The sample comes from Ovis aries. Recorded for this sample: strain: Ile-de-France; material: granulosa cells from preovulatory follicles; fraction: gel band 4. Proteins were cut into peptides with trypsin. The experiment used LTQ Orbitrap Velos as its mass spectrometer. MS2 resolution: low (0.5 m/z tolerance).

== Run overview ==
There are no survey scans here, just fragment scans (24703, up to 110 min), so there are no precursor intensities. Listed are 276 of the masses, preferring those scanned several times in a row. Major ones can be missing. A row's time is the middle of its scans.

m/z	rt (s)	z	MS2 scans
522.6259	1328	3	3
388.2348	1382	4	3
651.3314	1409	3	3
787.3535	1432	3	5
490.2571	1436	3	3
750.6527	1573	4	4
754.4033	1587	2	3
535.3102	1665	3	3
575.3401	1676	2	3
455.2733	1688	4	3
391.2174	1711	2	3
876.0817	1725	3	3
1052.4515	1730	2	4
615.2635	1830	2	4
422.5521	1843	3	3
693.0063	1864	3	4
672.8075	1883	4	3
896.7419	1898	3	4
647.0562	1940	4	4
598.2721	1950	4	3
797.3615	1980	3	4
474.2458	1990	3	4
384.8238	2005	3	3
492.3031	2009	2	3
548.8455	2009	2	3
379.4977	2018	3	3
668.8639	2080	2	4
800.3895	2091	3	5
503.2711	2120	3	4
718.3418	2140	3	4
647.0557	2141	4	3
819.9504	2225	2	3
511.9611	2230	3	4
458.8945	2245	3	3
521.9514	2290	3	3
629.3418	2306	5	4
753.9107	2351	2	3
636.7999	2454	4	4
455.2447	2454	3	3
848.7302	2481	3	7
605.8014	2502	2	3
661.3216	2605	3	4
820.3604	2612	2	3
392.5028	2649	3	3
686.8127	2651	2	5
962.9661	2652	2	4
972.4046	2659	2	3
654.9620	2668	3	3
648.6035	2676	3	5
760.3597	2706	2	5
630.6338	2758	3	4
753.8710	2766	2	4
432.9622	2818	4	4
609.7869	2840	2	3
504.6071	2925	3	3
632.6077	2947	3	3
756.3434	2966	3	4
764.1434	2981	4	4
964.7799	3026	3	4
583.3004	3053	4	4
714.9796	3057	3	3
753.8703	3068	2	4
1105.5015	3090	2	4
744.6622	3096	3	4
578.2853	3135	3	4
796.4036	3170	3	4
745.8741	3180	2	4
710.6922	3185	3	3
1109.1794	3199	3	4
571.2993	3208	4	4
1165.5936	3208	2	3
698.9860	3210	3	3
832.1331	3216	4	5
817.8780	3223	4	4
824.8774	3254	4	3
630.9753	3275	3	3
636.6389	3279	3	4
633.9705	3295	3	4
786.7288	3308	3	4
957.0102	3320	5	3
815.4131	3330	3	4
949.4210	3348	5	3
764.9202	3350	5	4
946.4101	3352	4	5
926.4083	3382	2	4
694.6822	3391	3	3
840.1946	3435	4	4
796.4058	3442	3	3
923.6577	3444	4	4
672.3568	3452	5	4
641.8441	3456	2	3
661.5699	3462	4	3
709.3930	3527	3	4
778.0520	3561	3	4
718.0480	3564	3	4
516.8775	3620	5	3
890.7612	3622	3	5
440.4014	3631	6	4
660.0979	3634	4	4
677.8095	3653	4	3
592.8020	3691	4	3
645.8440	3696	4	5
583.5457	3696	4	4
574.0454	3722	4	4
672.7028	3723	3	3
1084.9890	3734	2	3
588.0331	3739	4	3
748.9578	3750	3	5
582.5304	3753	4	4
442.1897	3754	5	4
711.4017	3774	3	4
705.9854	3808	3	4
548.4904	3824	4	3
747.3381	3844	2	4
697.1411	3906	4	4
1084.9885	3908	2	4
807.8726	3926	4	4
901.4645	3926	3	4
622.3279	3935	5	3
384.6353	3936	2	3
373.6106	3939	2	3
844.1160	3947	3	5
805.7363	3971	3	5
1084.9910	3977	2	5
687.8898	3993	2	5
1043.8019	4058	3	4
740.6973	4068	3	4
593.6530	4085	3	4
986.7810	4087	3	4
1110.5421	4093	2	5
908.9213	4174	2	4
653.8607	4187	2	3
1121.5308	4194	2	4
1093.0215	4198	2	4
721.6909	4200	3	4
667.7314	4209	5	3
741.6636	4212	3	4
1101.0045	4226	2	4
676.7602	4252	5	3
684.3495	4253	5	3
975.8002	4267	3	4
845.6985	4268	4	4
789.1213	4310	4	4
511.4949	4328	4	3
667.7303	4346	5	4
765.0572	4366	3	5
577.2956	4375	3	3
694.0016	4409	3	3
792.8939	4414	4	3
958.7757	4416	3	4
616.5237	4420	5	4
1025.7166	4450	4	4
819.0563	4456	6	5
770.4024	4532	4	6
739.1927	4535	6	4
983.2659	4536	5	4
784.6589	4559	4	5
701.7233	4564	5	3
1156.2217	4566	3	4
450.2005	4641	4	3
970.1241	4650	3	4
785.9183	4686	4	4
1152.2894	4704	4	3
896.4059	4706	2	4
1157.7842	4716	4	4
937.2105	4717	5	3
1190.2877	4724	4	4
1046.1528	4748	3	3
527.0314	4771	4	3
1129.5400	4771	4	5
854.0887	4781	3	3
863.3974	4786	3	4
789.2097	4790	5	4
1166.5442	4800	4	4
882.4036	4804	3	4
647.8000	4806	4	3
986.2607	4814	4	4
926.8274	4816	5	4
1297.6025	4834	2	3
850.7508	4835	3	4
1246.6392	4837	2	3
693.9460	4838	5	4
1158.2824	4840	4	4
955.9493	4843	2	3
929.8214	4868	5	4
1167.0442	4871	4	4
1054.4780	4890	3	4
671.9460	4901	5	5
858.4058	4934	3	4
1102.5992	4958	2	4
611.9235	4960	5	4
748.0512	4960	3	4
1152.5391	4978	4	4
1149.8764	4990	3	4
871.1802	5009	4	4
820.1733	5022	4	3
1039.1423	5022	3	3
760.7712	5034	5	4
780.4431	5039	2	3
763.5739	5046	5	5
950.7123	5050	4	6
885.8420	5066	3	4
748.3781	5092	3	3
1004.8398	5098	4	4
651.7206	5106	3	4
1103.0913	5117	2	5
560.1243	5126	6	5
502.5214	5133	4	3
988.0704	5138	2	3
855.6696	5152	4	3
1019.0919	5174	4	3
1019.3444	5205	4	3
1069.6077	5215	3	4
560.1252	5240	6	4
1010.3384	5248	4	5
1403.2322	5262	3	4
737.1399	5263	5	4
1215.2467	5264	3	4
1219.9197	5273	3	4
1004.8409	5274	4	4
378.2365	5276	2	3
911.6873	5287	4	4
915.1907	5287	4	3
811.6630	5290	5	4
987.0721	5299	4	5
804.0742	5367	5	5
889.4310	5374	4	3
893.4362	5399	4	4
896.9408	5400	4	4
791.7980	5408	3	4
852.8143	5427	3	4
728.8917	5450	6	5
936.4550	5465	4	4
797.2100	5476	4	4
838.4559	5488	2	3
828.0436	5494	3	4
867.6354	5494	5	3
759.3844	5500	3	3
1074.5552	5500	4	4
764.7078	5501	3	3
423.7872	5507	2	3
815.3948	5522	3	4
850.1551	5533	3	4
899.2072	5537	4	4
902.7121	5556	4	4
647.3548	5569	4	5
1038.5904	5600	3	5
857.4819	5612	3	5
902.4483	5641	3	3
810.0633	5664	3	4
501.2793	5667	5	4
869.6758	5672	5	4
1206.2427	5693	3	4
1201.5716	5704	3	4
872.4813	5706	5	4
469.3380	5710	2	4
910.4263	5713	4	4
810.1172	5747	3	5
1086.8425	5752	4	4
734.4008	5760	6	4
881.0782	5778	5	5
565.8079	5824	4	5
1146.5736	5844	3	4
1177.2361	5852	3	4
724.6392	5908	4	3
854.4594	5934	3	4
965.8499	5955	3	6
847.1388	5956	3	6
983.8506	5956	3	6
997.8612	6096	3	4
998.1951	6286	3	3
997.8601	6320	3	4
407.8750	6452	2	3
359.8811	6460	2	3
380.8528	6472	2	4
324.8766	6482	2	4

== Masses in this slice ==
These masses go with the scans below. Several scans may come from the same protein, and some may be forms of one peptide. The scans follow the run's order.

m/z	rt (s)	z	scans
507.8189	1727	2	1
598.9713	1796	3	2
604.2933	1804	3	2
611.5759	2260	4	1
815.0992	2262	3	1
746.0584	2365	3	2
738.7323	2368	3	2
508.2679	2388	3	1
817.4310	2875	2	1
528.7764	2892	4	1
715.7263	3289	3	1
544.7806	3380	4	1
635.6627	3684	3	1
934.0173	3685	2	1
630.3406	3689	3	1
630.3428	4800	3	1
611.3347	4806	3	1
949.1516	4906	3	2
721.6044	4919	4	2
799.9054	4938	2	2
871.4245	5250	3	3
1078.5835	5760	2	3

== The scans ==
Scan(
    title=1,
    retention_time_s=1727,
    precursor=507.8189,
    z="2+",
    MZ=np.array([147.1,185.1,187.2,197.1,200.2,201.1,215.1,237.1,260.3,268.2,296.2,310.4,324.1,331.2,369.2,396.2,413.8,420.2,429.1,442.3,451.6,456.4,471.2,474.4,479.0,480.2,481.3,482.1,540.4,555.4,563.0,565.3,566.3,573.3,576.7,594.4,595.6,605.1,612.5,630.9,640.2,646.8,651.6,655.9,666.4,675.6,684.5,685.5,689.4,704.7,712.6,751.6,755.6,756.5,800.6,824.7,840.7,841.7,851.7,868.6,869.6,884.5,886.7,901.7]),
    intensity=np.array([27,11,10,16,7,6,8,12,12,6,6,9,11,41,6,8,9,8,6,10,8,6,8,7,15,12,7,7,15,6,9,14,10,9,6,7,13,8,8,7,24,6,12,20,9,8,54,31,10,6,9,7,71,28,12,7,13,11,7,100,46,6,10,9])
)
Annotation:
147.1 → y1 +K
260.3 → y2 +L
331.2 → y3 +A
573.3 → y5 +LE
800.6 → y7 +AR
901.7 → y8 +T
451.6 → y8++
215.1 → b2 +LT
442.3 → b4 +AR
684.5 → b6 +LE
755.6 → b7 +A
868.6 → b8 +L
712.6 → y6-NH3
884.5 → y8-NH3
268.2 → b3-H2O
666.4 → b6-H2O
851.7 → b8-NH3
187.2 → a2
685.5 → b6 M+1
756.5 → b7 M+1
869.6 → b8 M+1
Suggested sequence: LTARLEALK
How sure: highly likely
Protein: Apolipoprotein A1 (APOA1, A0AC11CS51)

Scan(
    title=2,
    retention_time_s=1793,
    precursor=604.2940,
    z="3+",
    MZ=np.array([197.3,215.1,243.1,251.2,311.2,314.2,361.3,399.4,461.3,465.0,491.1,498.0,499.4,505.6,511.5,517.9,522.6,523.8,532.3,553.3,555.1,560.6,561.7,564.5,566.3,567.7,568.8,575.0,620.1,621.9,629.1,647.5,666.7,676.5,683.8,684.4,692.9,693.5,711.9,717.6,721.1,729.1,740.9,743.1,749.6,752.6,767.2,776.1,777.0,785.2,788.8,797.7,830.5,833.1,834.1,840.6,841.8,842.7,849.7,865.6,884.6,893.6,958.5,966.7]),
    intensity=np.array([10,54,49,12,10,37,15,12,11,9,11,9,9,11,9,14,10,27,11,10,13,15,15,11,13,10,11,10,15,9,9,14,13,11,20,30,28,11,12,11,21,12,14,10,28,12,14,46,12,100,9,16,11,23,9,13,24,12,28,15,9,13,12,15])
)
Annotation: -
Suggested sequence: not identified

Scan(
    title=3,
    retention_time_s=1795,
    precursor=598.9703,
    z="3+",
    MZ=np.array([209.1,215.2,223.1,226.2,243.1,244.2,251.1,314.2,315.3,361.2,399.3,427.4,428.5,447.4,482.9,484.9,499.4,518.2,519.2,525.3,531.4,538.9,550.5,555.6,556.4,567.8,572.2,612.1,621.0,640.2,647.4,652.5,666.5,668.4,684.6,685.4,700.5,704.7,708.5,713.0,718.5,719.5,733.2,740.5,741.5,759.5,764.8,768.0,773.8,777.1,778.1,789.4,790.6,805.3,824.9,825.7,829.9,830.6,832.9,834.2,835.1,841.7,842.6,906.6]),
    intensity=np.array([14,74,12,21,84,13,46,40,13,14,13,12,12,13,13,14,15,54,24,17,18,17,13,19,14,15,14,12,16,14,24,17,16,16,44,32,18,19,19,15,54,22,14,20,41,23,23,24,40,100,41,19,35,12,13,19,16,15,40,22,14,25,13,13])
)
Annotation: -
Suggested sequence: no peptide assigned

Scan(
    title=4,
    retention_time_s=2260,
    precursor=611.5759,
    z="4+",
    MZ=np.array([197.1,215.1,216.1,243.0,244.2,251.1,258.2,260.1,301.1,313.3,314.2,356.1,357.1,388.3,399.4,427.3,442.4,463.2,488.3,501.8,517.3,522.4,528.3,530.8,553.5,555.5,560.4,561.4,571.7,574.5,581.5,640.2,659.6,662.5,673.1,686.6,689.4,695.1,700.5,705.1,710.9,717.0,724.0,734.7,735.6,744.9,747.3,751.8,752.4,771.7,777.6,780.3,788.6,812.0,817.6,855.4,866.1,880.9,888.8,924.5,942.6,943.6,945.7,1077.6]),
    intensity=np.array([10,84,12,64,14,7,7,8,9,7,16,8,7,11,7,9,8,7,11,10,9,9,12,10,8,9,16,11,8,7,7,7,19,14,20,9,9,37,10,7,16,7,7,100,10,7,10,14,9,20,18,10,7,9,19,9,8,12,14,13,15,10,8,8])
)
Annotation:
260.1 → y2 +LK
388.3 → y3 +Q
517.3 → y4 +E
689.4 → y6 +AT
817.6 → y7 +K
888.8 → y8 +A
659.6 → y11++ +EYH
695.1 → y12++ +A
751.8 → y13++ +L
880.9 → y17++
710.9 → y20+++ +LKE
734.7 → y21+++ +A
777.6 → y22+++ +E
243.0 → b2 +LE
314.2 → b3 +A
427.3 → b4 +L
555.5 → b5 +K
855.4 → b9
942.6 → b10 +S
528.3 → b11++ +L
924.5 → b10-H2O
215.1 → a2
399.4 → a4
943.6 → b10 M+1
Suggested sequence: LEALKEGGGSLAEYHAKATEQLK
How sure: almost certain
Protein: Apolipoprotein A1 (APOA1, A0AC11CS51)

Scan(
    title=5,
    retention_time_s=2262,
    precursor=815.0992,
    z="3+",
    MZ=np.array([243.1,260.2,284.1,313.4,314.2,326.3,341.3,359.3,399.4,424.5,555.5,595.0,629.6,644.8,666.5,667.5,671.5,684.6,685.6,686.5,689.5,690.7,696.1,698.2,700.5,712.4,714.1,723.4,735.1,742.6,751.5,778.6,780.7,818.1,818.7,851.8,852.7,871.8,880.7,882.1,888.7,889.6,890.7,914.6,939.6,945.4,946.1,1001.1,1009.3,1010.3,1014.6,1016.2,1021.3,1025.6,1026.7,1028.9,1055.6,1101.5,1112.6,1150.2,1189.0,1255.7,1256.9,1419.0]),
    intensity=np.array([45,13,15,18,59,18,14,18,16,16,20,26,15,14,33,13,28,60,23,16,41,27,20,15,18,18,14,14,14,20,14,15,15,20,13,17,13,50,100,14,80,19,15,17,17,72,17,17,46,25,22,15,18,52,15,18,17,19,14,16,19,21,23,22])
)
The same neutral mass as scan 4, in a different charge state and at about the same time. Recurring here: scan 4's b2, b3, b5, y2, y6, y8, y13++ and y17++.
Annotation:
260.2 → y2 +LK
689.5 → y6
888.7 → y8 +AK
1025.6 → y9 +H
595.0 → y10++ +Y
751.5 → y13++ +LAE
880.7 → y17++
945.4 → y18++ +E
1009.3 → y19++ +K
1101.5 → y21++ +AL
243.1 → b2 +LE
314.2 → b3 +A
555.5 → b5 +LK
684.6 → b6 +E
1055.6 → b11
1255.7 → b13 +AE
778.6 → b15++ +YH
1028.9 → b20++
671.5 → y6-H2O
742.6 → y13-H2O++
666.5 → b6-H2O
914.6 → a10
667.5 → b6-H2O M+1
685.6 → b6 M+1
889.6 → y8 M+1
1026.7 → y9 M+1
Suggested sequence: LEALKEGGGSLAEYHAKATEQLK
How sure: almost certain
Protein: Apolipoprotein A1 (APOA1, A0AC11CS51)

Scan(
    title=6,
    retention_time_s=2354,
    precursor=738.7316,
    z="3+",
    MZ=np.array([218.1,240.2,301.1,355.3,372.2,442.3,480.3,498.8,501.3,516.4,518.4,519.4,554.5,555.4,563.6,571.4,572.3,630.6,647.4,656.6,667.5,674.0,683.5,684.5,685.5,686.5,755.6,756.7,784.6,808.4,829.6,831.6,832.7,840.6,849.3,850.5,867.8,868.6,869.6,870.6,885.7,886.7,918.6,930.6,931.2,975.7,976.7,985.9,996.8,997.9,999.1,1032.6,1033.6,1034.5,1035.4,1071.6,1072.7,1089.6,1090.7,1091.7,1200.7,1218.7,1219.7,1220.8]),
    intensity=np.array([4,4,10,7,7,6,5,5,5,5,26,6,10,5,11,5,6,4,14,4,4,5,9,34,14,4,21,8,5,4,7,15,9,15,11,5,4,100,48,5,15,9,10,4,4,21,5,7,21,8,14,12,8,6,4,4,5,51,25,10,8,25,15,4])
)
Against scan 1, the neutral mass is about 1199.55 Da heavier. Recurring here: that scan's b4, b6, b7 and b8.
Annotation:
218.1 → y2 +AK
355.3 → y3 +H
518.4 → y4 +Y
647.4 → y5 +E
831.6 → y7 +LA
918.6 → y8 +S
975.7 → y9 +G
1032.6 → y10 +G
1089.6 → y11 +G
1218.7 → y12 +E
674.0 → y13++ +K
442.3 → b4
684.5 → b6 +LE
755.6 → b7 +A
868.6 → b8 +L
996.8 → b9 +K
563.6 → b10++ +E
784.6 → b16++
849.3 → b17++ +E
930.6 → b18++ +Y
999.1 → b19++ +H
501.3 → y4-NH3
1071.6 → y11-H2O
1200.7 → y12-H2O
683.5 → b14-H2O++
519.4 → y4 M+1
685.5 → b6 M+1
756.7 → b7 M+1
832.7 → y7 M+1
869.6 → b8 M+1
976.7 → y9 M+1
997.9 → b9 M+1
1033.6 → y10 M+1
1090.7 → y11 M+1
1219.7 → y12 M+1
Suggested sequence: LTARLEALKEGGGSLAEYHAK
How sure: almost certain
Protein: Apolipoprotein A1 (APOA1, A0AC11CS51)

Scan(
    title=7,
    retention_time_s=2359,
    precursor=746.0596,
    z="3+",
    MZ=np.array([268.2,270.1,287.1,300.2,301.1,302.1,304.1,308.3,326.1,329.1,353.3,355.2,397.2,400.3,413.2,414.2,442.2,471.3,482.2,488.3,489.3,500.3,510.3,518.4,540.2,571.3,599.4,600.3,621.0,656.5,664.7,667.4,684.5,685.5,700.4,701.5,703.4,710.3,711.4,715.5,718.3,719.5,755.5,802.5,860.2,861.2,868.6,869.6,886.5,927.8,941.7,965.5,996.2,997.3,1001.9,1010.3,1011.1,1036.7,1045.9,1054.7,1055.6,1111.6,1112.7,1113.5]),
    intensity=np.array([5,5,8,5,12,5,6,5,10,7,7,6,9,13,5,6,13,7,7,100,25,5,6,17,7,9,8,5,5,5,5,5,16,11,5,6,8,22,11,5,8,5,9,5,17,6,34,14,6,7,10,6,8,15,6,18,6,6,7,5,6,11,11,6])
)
Annotation: -
Suggested sequence: no reliable match

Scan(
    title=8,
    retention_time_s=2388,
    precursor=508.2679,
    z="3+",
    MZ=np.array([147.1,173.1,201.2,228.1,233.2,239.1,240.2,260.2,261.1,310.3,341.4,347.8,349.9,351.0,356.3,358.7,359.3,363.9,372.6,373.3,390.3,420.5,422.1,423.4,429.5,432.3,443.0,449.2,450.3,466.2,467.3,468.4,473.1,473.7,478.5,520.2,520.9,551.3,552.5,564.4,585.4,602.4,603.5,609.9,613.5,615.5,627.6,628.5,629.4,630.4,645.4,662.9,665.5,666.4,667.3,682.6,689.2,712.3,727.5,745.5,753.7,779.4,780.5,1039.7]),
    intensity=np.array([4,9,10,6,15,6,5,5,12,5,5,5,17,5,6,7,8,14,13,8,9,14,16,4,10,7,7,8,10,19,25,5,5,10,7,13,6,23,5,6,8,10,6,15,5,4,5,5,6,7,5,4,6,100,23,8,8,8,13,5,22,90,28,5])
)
Annotation:
147.1 → y1 +K
422.1 → y3 +FQ
551.3 → y4 +E
666.4 → y5 +D
779.4 → y6 +L
390.3 → y6++
1039.7 → y8 +PY
520.2 → y8++
356.3 → b3 +QKV
372.6 → b6++ +QPY
429.5 → b7++ +L
239.1 → b2-H2O
466.2 → b4-H2O
467.3 → b4-NH3
564.4 → b5-NH3
363.9 → b6-H2O++
420.5 → b7-H2O++
468.4 → b4-NH3 M+1
552.5 → y4 M+1
667.3 → y5 M+1
780.5 → y6 M+1
Suggested sequence: QKVQPYLDEFQK
How sure: almost certain
Protein: Apolipoprotein A1 (APOA1, A0AC11CS51)

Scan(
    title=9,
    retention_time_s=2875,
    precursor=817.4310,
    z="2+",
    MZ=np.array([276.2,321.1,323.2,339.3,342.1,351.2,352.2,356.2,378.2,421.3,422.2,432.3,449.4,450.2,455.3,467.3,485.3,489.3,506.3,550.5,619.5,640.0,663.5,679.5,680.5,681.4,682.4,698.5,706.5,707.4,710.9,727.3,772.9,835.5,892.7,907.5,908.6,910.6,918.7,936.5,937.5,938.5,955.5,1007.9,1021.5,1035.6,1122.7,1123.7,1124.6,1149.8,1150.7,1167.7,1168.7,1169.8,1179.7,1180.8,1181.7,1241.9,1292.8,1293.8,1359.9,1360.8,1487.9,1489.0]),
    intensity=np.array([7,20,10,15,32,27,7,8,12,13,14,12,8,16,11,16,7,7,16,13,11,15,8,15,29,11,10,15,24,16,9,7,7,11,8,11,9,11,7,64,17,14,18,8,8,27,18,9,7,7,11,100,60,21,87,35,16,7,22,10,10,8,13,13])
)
Annotation:
550.5 → y4
679.5 → y5 +E
907.5 → y7 +LD
1167.7 → y9 +PY
339.3 → b3 +[-17.0265]-QKV
467.3 → b4 +Q
727.3 → b6 +PY
955.5 → b8 +LD
680.5 → b11++ +EFQ
1487.9 → b12 +K
1149.8 → y9-H2O
449.4 → b4-H2O
450.2 → b4-NH3
1168.7 → y9 M+1
1489.0 → b12 M+1
Suggested sequence: [-17.0265]-QKVQPYLDEFQKK
How sure: almost certain
Protein: Apolipoprotein A1 (APOA1, A0AC11CS51)

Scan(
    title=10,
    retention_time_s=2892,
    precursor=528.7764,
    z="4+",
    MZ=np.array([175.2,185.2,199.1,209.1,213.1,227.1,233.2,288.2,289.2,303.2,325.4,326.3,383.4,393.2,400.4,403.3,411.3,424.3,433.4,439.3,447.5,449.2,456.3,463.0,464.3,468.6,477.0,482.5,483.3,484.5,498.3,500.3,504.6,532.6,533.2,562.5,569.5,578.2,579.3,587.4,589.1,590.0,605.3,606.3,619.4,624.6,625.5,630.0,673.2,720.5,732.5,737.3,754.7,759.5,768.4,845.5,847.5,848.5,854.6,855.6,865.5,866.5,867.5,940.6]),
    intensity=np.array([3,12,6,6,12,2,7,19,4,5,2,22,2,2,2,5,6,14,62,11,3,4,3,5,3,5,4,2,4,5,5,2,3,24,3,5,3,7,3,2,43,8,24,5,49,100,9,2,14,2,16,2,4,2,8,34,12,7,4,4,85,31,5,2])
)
Annotation:
175.2 → y1 +R
288.2 → y2 +L
403.3 → y3 +D
605.3 → y5 +SD
768.4 → y6 +Y
865.5 → y7 +P
433.4 → y7++
209.1 → b2 +AH
326.3 → b6++
589.1 → b10++
624.6 → b11++ +A
673.2 → b12++ +P
500.3 → y4-H2O
587.4 → y5-H2O
847.5 → y7-H2O
532.6 → b9++ or b14+++
606.3 → y5 M+1
848.5 → y7-H2O M+1
866.5 → y7 M+1
Suggested sequence: AHVETLRQQLAPYSDDLR
How sure: almost certain
Protein: Apolipoprotein A1 (APOA1, A0AC11CS51)

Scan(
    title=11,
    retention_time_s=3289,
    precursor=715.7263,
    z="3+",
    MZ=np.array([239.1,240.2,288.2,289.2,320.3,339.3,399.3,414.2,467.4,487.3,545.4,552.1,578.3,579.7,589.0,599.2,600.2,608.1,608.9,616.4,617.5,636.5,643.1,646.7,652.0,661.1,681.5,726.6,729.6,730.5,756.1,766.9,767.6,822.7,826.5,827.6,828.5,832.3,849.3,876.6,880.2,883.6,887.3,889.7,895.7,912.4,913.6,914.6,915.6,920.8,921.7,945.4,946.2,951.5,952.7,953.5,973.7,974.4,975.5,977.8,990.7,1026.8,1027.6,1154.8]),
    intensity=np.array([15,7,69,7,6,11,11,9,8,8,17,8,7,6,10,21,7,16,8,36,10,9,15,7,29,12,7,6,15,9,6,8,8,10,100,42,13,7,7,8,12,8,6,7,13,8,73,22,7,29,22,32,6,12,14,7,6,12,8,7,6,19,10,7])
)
Annotation:
288.2 → y2 +LR
545.4 → y4 +QE
616.4 → y5 +A
729.6 → y6 +L
826.5 → y7 +P
913.6 → y8 +S
1026.8 → y9 +L
1154.8 → y10 +K
646.7 → y11++ +D[+21.9819]
766.9 → y13++ +LQ
895.7 → y15++ +QE
945.4 → y16++ +V
726.6 → b6
399.3 → y3-H2O
822.7 → y14-H2O++
339.3 → b3-NH3
974.4 → b8-NH3
608.1 → b10-H2O++
920.8 → b16-H2O++
617.5 → y5 M+1
730.5 → y6 M+1
827.6 → y7 M+1
914.6 → y8 M+1
975.5 → b8-NH3 M+1
1027.6 → y9 M+1
Suggested sequence: QKVQELQDKLSPLAQELR plus a sodium ion in place of a proton (+21.982 Da), site not determined
How sure: highly likely
Protein: Apolipoprotein A1 (APOA1, A0AC11CS51)

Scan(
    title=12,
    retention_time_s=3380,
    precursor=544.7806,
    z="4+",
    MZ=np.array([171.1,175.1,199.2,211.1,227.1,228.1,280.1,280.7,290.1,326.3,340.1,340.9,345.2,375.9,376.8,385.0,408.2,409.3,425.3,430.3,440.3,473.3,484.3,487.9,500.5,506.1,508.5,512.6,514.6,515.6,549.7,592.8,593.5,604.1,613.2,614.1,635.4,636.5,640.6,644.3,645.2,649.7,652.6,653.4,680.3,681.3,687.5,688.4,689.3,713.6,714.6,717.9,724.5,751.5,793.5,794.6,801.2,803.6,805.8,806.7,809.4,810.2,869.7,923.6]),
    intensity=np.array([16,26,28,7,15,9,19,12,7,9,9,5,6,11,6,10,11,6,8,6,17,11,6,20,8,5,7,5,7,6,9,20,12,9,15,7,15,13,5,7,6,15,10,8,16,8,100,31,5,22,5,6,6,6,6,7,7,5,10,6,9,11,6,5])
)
Annotation:
175.1 → y1 +R
290.1 → y2 +D
549.7 → y9++
592.8 → y10++ +S
649.7 → y11++ +L
713.6 → y12++ +K
751.5 → b6
440.3 → b7++ +K
809.4 → b14++
211.1 → b2-NH3
687.5 → y17-H2O+++ or y17-NH3+++
Suggested sequence: VQELQDKLSPLAQELRDR, carrying a calcium ion in place of two protons (+37.947 Da) at an undetermined site
How sure: highly likely
Protein: Apolipoprotein A1 (APOA1, A0AC11CS51)

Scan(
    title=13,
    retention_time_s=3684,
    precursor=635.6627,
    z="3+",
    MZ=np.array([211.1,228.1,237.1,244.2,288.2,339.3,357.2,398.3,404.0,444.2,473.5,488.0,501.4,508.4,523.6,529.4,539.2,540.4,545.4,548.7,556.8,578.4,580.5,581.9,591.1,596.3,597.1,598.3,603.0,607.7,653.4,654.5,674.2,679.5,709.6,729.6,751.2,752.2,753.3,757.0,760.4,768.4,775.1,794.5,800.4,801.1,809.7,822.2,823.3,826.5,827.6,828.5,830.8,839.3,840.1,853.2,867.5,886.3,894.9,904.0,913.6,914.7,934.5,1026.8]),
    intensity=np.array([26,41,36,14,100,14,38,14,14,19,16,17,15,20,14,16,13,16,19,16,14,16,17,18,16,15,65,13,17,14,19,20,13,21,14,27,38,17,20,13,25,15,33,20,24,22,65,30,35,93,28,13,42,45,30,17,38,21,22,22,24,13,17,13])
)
Relative to scan 11, this peptide measures about 240.19 Da lighter. Recurring here: that scan's y2, y4, y6, y7 and y8.
Annotation:
288.2 → y2 +LR
545.4 → y4 +QE
729.6 → y6 +LA
826.5 → y7 +P
913.6 → y8 +S
654.5 → y11++ +D[+37.9469]KL
775.1 → y13++ +LQ
839.3 → y14++ +E
228.1 → b2 +VQ
357.2 → b3 +E
751.2 → b6 +LQD[+37.9469]
540.4 → b9++ +KLS
809.7 → b14++
211.1 → b2-NH3
752.2 → b6 M+1
827.6 → y7 M+1
914.7 → y8 M+1
Suggested sequence: VQELQDKLSPLAQELR plus a calcium ion in place of two protons (+37.947 Da), site not determined
How sure: highly likely
Protein: Apolipoprotein A1 (APOA1, A0AC11CS51)

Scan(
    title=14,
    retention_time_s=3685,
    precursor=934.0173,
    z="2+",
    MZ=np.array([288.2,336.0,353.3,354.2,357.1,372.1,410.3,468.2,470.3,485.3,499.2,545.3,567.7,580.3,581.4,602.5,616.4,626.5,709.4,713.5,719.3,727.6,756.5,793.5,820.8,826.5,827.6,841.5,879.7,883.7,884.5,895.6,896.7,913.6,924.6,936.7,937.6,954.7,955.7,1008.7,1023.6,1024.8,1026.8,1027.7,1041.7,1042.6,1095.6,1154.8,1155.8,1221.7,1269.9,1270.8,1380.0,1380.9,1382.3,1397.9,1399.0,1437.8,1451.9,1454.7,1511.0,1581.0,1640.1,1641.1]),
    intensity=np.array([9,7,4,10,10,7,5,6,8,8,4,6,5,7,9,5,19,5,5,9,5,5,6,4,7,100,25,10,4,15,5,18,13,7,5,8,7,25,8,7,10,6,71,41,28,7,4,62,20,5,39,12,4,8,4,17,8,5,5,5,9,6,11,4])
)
Relative to scan 13, this peptide measures about 37.95 Da lighter. The peaks in common include that scan's y2, y4, y7 and y8. Moved by the same mass, divided by the ion's charge: that scan's b6 to 713.5, y14++ to 820.8.
Annotation:
288.2 → y2 +LR
545.3 → y4 +QE
616.4 → y5 +A
826.5 → y7 +PL
913.6 → y8 +S
1026.8 → y9 +L
1154.8 → y10 +K
1269.9 → y11 +D
1397.9 → y12 +Q
1511.0 → y13 +L
1640.1 → y14 +E
820.8 → y14++
470.3 → b4
713.5 → b6 +QD
841.5 → b7 +K
954.7 → b8 +L
1041.7 → b9 +S
895.6 → y8-H2O
1008.7 → y9-H2O
1380.0 → y12-H2O
1380.9 → y12-NH3
580.3 → b5-H2O
581.4 → b5-NH3
936.7 → b8-H2O
1023.6 → b9-H2O
827.6 → y7 M+1
896.7 → y8-H2O M+1
955.7 → b8 M+1
1027.7 → y9 M+1
1042.6 → b9 M+1
1155.8 → y10 M+1
1270.8 → y11 M+1
1399.0 → y12 M+1
1641.1 → y14 M+1
Suggested sequence: VQELQDKLSPLAQELR
How sure: almost certain
Protein: Apolipoprotein A1 (APOA1, A0AC11CS51)

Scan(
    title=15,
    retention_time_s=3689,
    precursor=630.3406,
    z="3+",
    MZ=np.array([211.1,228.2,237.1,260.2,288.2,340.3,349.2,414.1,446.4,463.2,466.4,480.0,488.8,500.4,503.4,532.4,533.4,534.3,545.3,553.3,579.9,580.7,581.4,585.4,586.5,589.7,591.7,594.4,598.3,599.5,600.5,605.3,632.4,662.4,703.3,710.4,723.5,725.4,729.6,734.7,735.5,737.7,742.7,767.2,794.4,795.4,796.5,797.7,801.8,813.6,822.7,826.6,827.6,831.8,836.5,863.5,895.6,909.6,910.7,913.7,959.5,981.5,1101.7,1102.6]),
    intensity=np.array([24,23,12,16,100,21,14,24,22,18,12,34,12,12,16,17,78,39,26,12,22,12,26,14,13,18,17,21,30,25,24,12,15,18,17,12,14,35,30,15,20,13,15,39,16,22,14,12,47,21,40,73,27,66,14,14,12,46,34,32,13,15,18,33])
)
Compared with scan 14, the neutral mass is about 21.98 Da heavier. The peaks in common include that scan's y2, y4, y7 and y8. Shifted by that mass, divided by the ion's charge: scan 14's b6 to 735.5, b7 to 863.5, y14++ to 831.8.
Annotation:
288.2 → y2 +LR
545.3 → y4 +QE
729.6 → y6 +LA
826.6 → y7 +P
913.7 → y8 +S
710.4 → y12++
767.2 → y13++ +L
831.8 → y14++ +E
228.2 → b2 +VQ
598.3 → b5 +ELQ
735.5 → b6 +D[+21.9819]
863.5 → b7 +K
488.8 → b8++ +L
532.4 → b9++ +S
801.8 → b14++
211.1 → b2-NH3
480.0 → b8-H2O++
895.6 → y15++ or y8-H2O
827.6 → y7 M+1
Suggested sequence: VQELQDKLSPLAQELR plus a sodium ion in place of a proton (+21.982 Da), site not determined
How sure: highly likely
Protein: Apolipoprotein A1 (APOA1, A0AC11CS51)

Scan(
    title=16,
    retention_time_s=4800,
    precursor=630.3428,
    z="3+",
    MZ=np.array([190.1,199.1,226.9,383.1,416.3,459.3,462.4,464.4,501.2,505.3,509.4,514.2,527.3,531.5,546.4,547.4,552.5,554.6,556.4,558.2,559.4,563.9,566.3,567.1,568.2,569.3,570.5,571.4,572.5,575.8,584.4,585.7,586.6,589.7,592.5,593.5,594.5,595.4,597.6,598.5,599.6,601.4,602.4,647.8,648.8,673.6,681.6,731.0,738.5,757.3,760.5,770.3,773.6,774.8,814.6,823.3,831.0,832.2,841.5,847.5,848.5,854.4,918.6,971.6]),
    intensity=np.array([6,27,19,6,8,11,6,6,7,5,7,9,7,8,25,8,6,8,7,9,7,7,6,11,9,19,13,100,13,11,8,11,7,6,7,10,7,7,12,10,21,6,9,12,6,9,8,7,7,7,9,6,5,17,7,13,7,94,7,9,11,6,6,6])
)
Annotation:
459.3 → y3 +K[+57.0215]VR
546.4 → y4 +S
760.5 → y6 +TL
847.5 → y7 +S
918.6 → y8 +A
567.1 → y10++ +TL
774.8 → y13++ +NWD
832.2 → y14++ +D
757.3 → b6
971.6 → b8 +TL
841.5 → b7-NH3
556.4 → b10-H2O++
199.1 → a2
547.4 → y4 M+1
Suggested sequence: LLDNWDTLASTLSK[+57.0215]VR
How sure: more likely than not
Protein: Apolipoprotein A1 (APOA1, A0AC11CS51), if the peptide is right

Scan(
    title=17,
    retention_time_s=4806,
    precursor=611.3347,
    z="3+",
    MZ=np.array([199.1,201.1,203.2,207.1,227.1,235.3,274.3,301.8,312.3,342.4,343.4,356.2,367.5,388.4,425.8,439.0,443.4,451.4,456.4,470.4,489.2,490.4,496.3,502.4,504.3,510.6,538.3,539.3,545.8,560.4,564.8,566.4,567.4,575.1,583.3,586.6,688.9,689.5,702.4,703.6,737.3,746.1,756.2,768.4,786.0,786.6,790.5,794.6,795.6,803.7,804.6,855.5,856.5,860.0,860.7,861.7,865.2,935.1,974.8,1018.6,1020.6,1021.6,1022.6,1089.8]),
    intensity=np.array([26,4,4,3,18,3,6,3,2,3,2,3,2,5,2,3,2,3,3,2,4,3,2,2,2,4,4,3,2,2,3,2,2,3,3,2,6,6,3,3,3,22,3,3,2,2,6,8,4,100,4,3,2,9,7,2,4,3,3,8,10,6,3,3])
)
Annotation:
274.3 → y2 +VR
489.2 → y4 +SK
703.6 → y6 +TL
790.5 → y7 +S
538.3 → y10++ +TLA
688.9 → y12++ +WD
746.1 → y13++ +N
803.7 → y14++ +D
860.0 → y15++ +L
227.1 → b2 +LL
456.4 → b4 +DN
199.1 → a2
Suggested sequence: LLDNWDTLASTLSKVR
How sure: almost certain
Protein: Apolipoprotein A1 (APOA1, A0AC11CS51)

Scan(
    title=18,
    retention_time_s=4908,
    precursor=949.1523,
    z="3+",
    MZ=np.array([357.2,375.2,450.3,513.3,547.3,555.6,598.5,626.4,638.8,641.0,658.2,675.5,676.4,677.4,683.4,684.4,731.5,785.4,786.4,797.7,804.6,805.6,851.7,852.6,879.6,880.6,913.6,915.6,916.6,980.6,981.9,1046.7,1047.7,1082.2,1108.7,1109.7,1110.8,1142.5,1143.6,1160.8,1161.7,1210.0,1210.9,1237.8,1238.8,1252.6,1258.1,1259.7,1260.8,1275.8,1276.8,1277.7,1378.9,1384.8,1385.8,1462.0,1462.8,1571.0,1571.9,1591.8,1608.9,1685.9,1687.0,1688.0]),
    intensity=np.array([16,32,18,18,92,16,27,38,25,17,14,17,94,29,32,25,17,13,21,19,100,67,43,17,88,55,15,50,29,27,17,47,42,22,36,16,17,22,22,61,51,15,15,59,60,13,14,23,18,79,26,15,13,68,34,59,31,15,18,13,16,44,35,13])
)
Annotation:
375.2 → y3 +SLR
547.3 → y5 +TA
676.4 → y6 +E
804.6 → y7 +K
1046.7 → y9 +LE
1160.8 → y10 +N
1275.8 → y11 +D
1462.0 → y12 +W
731.5 → y12++
1608.9 → y13 +F
1082.2 → y18++
1110.8 → y19++ +G
513.3 → b4
626.4 → b5 +L
683.4 → b6 +G
879.6 → b8 +PV
980.6 → b9 +T
1108.7 → b10 +Q
1237.8 → b11 +E
1384.8 → b12 +F
1571.0 → b13 +W
1685.9 → b14 +D
786.4 → b13++ or y7-H2O
677.4 → y6 M+1
805.6 → y7 M+1
880.6 → b8 M+1
1109.7 → b10 M+1
1161.7 → y10 M+1
1276.8 → y11 M+1
1385.8 → b12 M+1
1462.8 → y12 M+1
1687.0 → b14 M+1
Suggested sequence: VREQLGPVTQEFWDNLEKETASLR
How sure: almost certain
Protein: Apolipoprotein A1 (APOA1, A0AC11CS51)

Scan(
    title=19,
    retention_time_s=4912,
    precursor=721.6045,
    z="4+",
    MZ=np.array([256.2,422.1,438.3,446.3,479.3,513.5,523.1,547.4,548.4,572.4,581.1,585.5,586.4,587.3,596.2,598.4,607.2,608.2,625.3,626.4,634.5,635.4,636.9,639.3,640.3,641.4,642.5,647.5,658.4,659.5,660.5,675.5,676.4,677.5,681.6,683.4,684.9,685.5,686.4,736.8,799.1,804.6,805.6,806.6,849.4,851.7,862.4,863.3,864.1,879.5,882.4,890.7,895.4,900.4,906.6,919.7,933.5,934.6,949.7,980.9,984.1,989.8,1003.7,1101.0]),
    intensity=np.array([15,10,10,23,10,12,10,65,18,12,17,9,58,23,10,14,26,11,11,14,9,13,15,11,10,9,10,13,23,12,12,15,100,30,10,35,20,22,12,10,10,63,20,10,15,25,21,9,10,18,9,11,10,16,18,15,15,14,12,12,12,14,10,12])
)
Compared with scan 18, the neutral mass is about 37.95 Da heavier. Recurring here: scan 18's b5, b6, y5, y6 and y7. Moved by the same mass, divided by the ion's charge: scan 18's y18++ to 1101.0.
Annotation:
446.3 → y4
547.4 → y5 +T
676.4 → y6 +E
804.6 → y7 +K
933.5 → y8 +E
1101.0 → y18++
256.2 → b2 +VR
626.4 → b5 +EQL
683.4 → b6 +G
862.4 → b14++
919.7 → b15++ +N
658.4 → y6-H2O
598.4 → a5
879.5 → b8 or y14-H2O++
548.4 → y5 M+1
659.5 → y6-H2O M+1
677.5 → y6 M+1
805.6 → y7 M+1
Suggested sequence: VREQLGPVTQEFWDNLEKETASLR and a calcium ion in place of two protons (+37.947 Da), position not fixed by the fragments
How sure: highly likely
Protein: Apolipoprotein A1 (APOA1, A0AC11CS51)

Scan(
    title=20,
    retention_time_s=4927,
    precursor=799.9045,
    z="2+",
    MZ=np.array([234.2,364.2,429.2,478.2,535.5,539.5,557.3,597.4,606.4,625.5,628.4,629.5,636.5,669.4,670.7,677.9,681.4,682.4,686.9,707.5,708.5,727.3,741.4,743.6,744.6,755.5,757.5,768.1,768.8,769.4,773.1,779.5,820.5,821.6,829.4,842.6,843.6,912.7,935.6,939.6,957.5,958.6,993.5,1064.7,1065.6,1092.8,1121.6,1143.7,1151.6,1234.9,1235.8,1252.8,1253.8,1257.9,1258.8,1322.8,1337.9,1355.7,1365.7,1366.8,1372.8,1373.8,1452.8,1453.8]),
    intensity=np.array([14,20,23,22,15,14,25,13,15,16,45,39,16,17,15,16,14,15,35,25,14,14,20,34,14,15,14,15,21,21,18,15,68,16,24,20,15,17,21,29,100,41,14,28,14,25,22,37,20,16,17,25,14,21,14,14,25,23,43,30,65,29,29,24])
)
Annotation:
234.2 → y2 +SK
535.5 → y5 +STL
606.4 → y6 +A
820.5 → y8 +TL
935.6 → y9 +D
1121.6 → y10 +W
1235.8 → y11 +N
1372.8 → y12 +D[+21.9819]
686.9 → y12++
743.6 → y13++ +L
364.2 → b3 +LLD[+21.9819]
478.2 → b4 +N
779.5 → b6 +WD
993.5 → b8 +TL
1064.7 → b9 +A
1151.6 → b10 +S
1252.8 → b11 +T
1365.7 → b12 +L
1452.8 → b13 +S
1355.7 → y12-NH3
636.5 → a5
821.6 → y8 M+1
1065.6 → b9 M+1
1253.8 → b11 M+1
1366.8 → b12 M+1
1373.8 → y12 M+1
1453.8 → b13 M+1
Suggested sequence: LLDNWDTLASTLSK plus a sodium ion in place of a proton (+21.982 Da), site not determined
How sure: highly likely
Protein: Apolipoprotein A1 (APOA1, A0AC11CS51)

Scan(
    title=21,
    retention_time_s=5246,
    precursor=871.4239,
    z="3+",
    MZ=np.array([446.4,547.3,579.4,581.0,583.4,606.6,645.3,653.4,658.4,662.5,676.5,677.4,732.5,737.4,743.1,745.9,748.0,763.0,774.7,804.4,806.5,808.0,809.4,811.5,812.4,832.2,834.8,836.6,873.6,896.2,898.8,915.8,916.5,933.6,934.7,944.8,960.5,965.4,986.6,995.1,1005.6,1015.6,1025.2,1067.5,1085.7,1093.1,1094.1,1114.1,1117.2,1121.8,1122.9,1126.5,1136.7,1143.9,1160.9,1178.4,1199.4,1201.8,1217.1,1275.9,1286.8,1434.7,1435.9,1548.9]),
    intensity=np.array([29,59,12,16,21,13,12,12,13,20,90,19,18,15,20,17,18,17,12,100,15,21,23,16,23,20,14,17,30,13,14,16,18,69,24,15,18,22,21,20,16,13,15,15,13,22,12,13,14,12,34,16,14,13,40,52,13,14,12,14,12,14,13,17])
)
Compared with scan 18, the neutral mass is about 233.19 Da lighter. Shared peaks include scan 18's y5, y6, y7, y10 and y11.
Annotation:
446.4 → y4
547.3 → y5 +T
676.5 → y6 +E
804.4 → y7 +K
933.6 → y8 +E
1160.9 → y10 +NL
581.0 → y10++
1275.9 → y11 +D
944.8 → y15++
995.1 → y16++ +T
1093.1 → y18++ +PV
1121.8 → y19++ +G
1178.4 → y20++ +L
916.5 → y8-NH3
836.6 → b8-NH3
1434.7 → b12-H2O
896.2 → b15-H2O++
677.4 → y6 M+1
934.7 → y8 M+1
1435.9 → b12-H2O M+1
Suggested sequence: EQLGPVTQEFWDNLEKETASLR with a sodium ion in place of a proton (+21.982 Da) (unlocalised)
How sure: highly likely
Protein: Apolipoprotein A1 (APOA1, A0AC11CS51)

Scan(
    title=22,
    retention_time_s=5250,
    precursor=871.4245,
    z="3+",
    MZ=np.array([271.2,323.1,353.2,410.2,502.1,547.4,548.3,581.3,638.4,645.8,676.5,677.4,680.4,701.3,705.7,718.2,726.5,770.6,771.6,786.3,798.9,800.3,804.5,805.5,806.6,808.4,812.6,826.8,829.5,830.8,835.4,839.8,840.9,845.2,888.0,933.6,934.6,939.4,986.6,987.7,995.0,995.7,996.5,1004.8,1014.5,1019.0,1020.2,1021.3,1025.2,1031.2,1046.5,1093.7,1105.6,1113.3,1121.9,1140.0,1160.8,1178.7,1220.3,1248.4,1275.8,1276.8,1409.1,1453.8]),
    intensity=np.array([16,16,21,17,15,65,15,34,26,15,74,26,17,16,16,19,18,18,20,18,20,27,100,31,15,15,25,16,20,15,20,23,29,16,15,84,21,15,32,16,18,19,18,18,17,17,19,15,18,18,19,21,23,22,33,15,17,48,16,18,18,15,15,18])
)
Annotation:
547.4 → y5
676.5 → y6 +E
804.5 → y7 +K
933.6 → y8 +E
1046.5 → y9 +L
1160.8 → y10 +N
581.3 → y10++
1275.8 → y11 +D
638.4 → y11++
995.0 → y16++
1121.9 → y19++ +GPV
840.9 → b14++
271.2 → y2-NH3
353.2 → b3-H2O
410.2 → b4-H2O
548.3 → y5 M+1
677.4 → y6 M+1
805.5 → y7 M+1
934.6 → y8 M+1
1276.8 → y11 M+1
Suggested sequence: EQLGPVTQEFWDNLEKETASLR with a sodium ion in place of a proton (+21.982 Da) (unlocalised)
How sure: about even
Protein: Apolipoprotein A1 (APOA1, A0AC11CS51), if the peptide is right

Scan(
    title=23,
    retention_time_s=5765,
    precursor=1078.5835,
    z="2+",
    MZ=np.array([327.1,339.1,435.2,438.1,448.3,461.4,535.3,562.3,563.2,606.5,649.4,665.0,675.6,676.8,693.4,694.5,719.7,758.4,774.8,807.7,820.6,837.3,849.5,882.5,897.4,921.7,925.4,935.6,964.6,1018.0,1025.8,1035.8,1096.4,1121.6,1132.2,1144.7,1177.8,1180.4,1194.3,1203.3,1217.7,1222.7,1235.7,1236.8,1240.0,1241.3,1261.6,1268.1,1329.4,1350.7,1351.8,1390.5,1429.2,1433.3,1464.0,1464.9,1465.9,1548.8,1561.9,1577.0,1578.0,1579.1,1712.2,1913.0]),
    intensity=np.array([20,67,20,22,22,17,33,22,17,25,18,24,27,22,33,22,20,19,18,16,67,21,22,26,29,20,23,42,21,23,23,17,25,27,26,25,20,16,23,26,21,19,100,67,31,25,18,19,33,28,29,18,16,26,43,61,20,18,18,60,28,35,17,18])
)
Against scan 20, this peptide measures about 557.36 Da heavier. The peaks in common include that scan's y5, y6, y8, y9, y10 and y11. Moved by the same mass: scan 20's b3 to 921.7 (b8 here), b4 to 1035.8 (b9 here).
Annotation:
448.3 → y4
535.3 → y5 +S
606.5 → y6 +A
820.6 → y8 +TL
935.6 → y9 +D
1121.6 → y10 +W
1235.7 → y11 +N
1350.7 → y12 +D
1464.0 → y13 +L
1577.0 → y14 +L
339.1 → b3 +[-17.0265]-QLN
693.4 → b6 +LKL
921.7 → b8 +LD
1035.8 → b9 +N
1217.7 → y11-H2O
435.2 → b4-NH3
562.3 → b5-H2O
675.6 → b6-H2O
719.7 → y7 or b12++
1236.8 → y11 M+1
1351.8 → y12 M+1
1578.0 → y14 M+1
Suggested sequence: [-17.0265]-QLNLKLLDNWDTLASTLSK
How sure: almost certain
Protein: Apolipoprotein A1 (APOA1, A0AC11CS51)

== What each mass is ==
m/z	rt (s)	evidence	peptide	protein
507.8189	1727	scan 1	LTARLEALK	APOA1
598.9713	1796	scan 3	unknown	-
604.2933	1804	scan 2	unknown	-
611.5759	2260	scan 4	LEALKEGGGSLAEYHAKATEQLK	APOA1
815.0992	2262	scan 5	LEALKEGGGSLAEYHAKATEQLK	APOA1
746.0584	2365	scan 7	unknown	-
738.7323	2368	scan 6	LTARLEALKEGGGSLAEYHAK	APOA1
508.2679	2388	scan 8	QKVQPYLDEFQK	APOA1
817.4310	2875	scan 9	[-17.0265]-QKVQPYLDEFQKK	APOA1
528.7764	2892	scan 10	AHVETLRQQLAPYSDDLR	APOA1
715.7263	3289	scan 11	QKVQELQDKLSPLAQELR, carrying a sodium ion in place of a proton (+21.982 Da) at an undetermined site	APOA1
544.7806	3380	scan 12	VQELQDKLSPLAQELRDR with a calcium ion in place of two protons (+37.947 Da); the site is not settled	APOA1
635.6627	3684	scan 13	VQELQDKLSPLAQELR, carrying a calcium ion in place of two protons (+37.947 Da) at an undetermined site	APOA1
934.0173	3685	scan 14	VQELQDKLSPLAQELR	APOA1
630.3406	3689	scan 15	VQELQDKLSPLAQELR with a sodium ion in place of a proton (+21.982 Da) (unlocalised)	APOA1
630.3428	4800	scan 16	LLDNWDTLASTLSK[+57.0215]VR (uncertain)	APOA1, if the peptide is right
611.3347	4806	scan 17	LLDNWDTLASTLSKVR	APOA1
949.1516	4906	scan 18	VREQLGPVTQEFWDNLEKETASLR	APOA1
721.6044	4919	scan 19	VREQLGPVTQEFWDNLEKETASLR + a calcium ion in place of two protons (+37.947 Da) (site open)	APOA1
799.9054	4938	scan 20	LLDNWDTLASTLSK and a sodium ion in place of a proton (+21.982 Da), position not fixed by the fragments	APOA1
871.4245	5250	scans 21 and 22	EQLGPVTQEFWDNLEKETASLR with a sodium ion in place of a proton (+21.982 Da); the site is not settled	APOA1
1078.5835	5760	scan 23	[-17.0265]-QLNLKLLDNWDTLASTLSK	APOA1

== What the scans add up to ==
- Scans 1, 4, 5, 6, 8, 9, 10, 11, 12, 13, 14, 15, 17, 18, 19, 20, 21 and 23: 14 peptides of Apolipoprotein A1 (APOA1, A0AC11CS51). These scans cover residues 64-106, 118-130, 140-159, 162-179 and 182-208 of its 250 residues. Scans 16 and 22 may belong here too.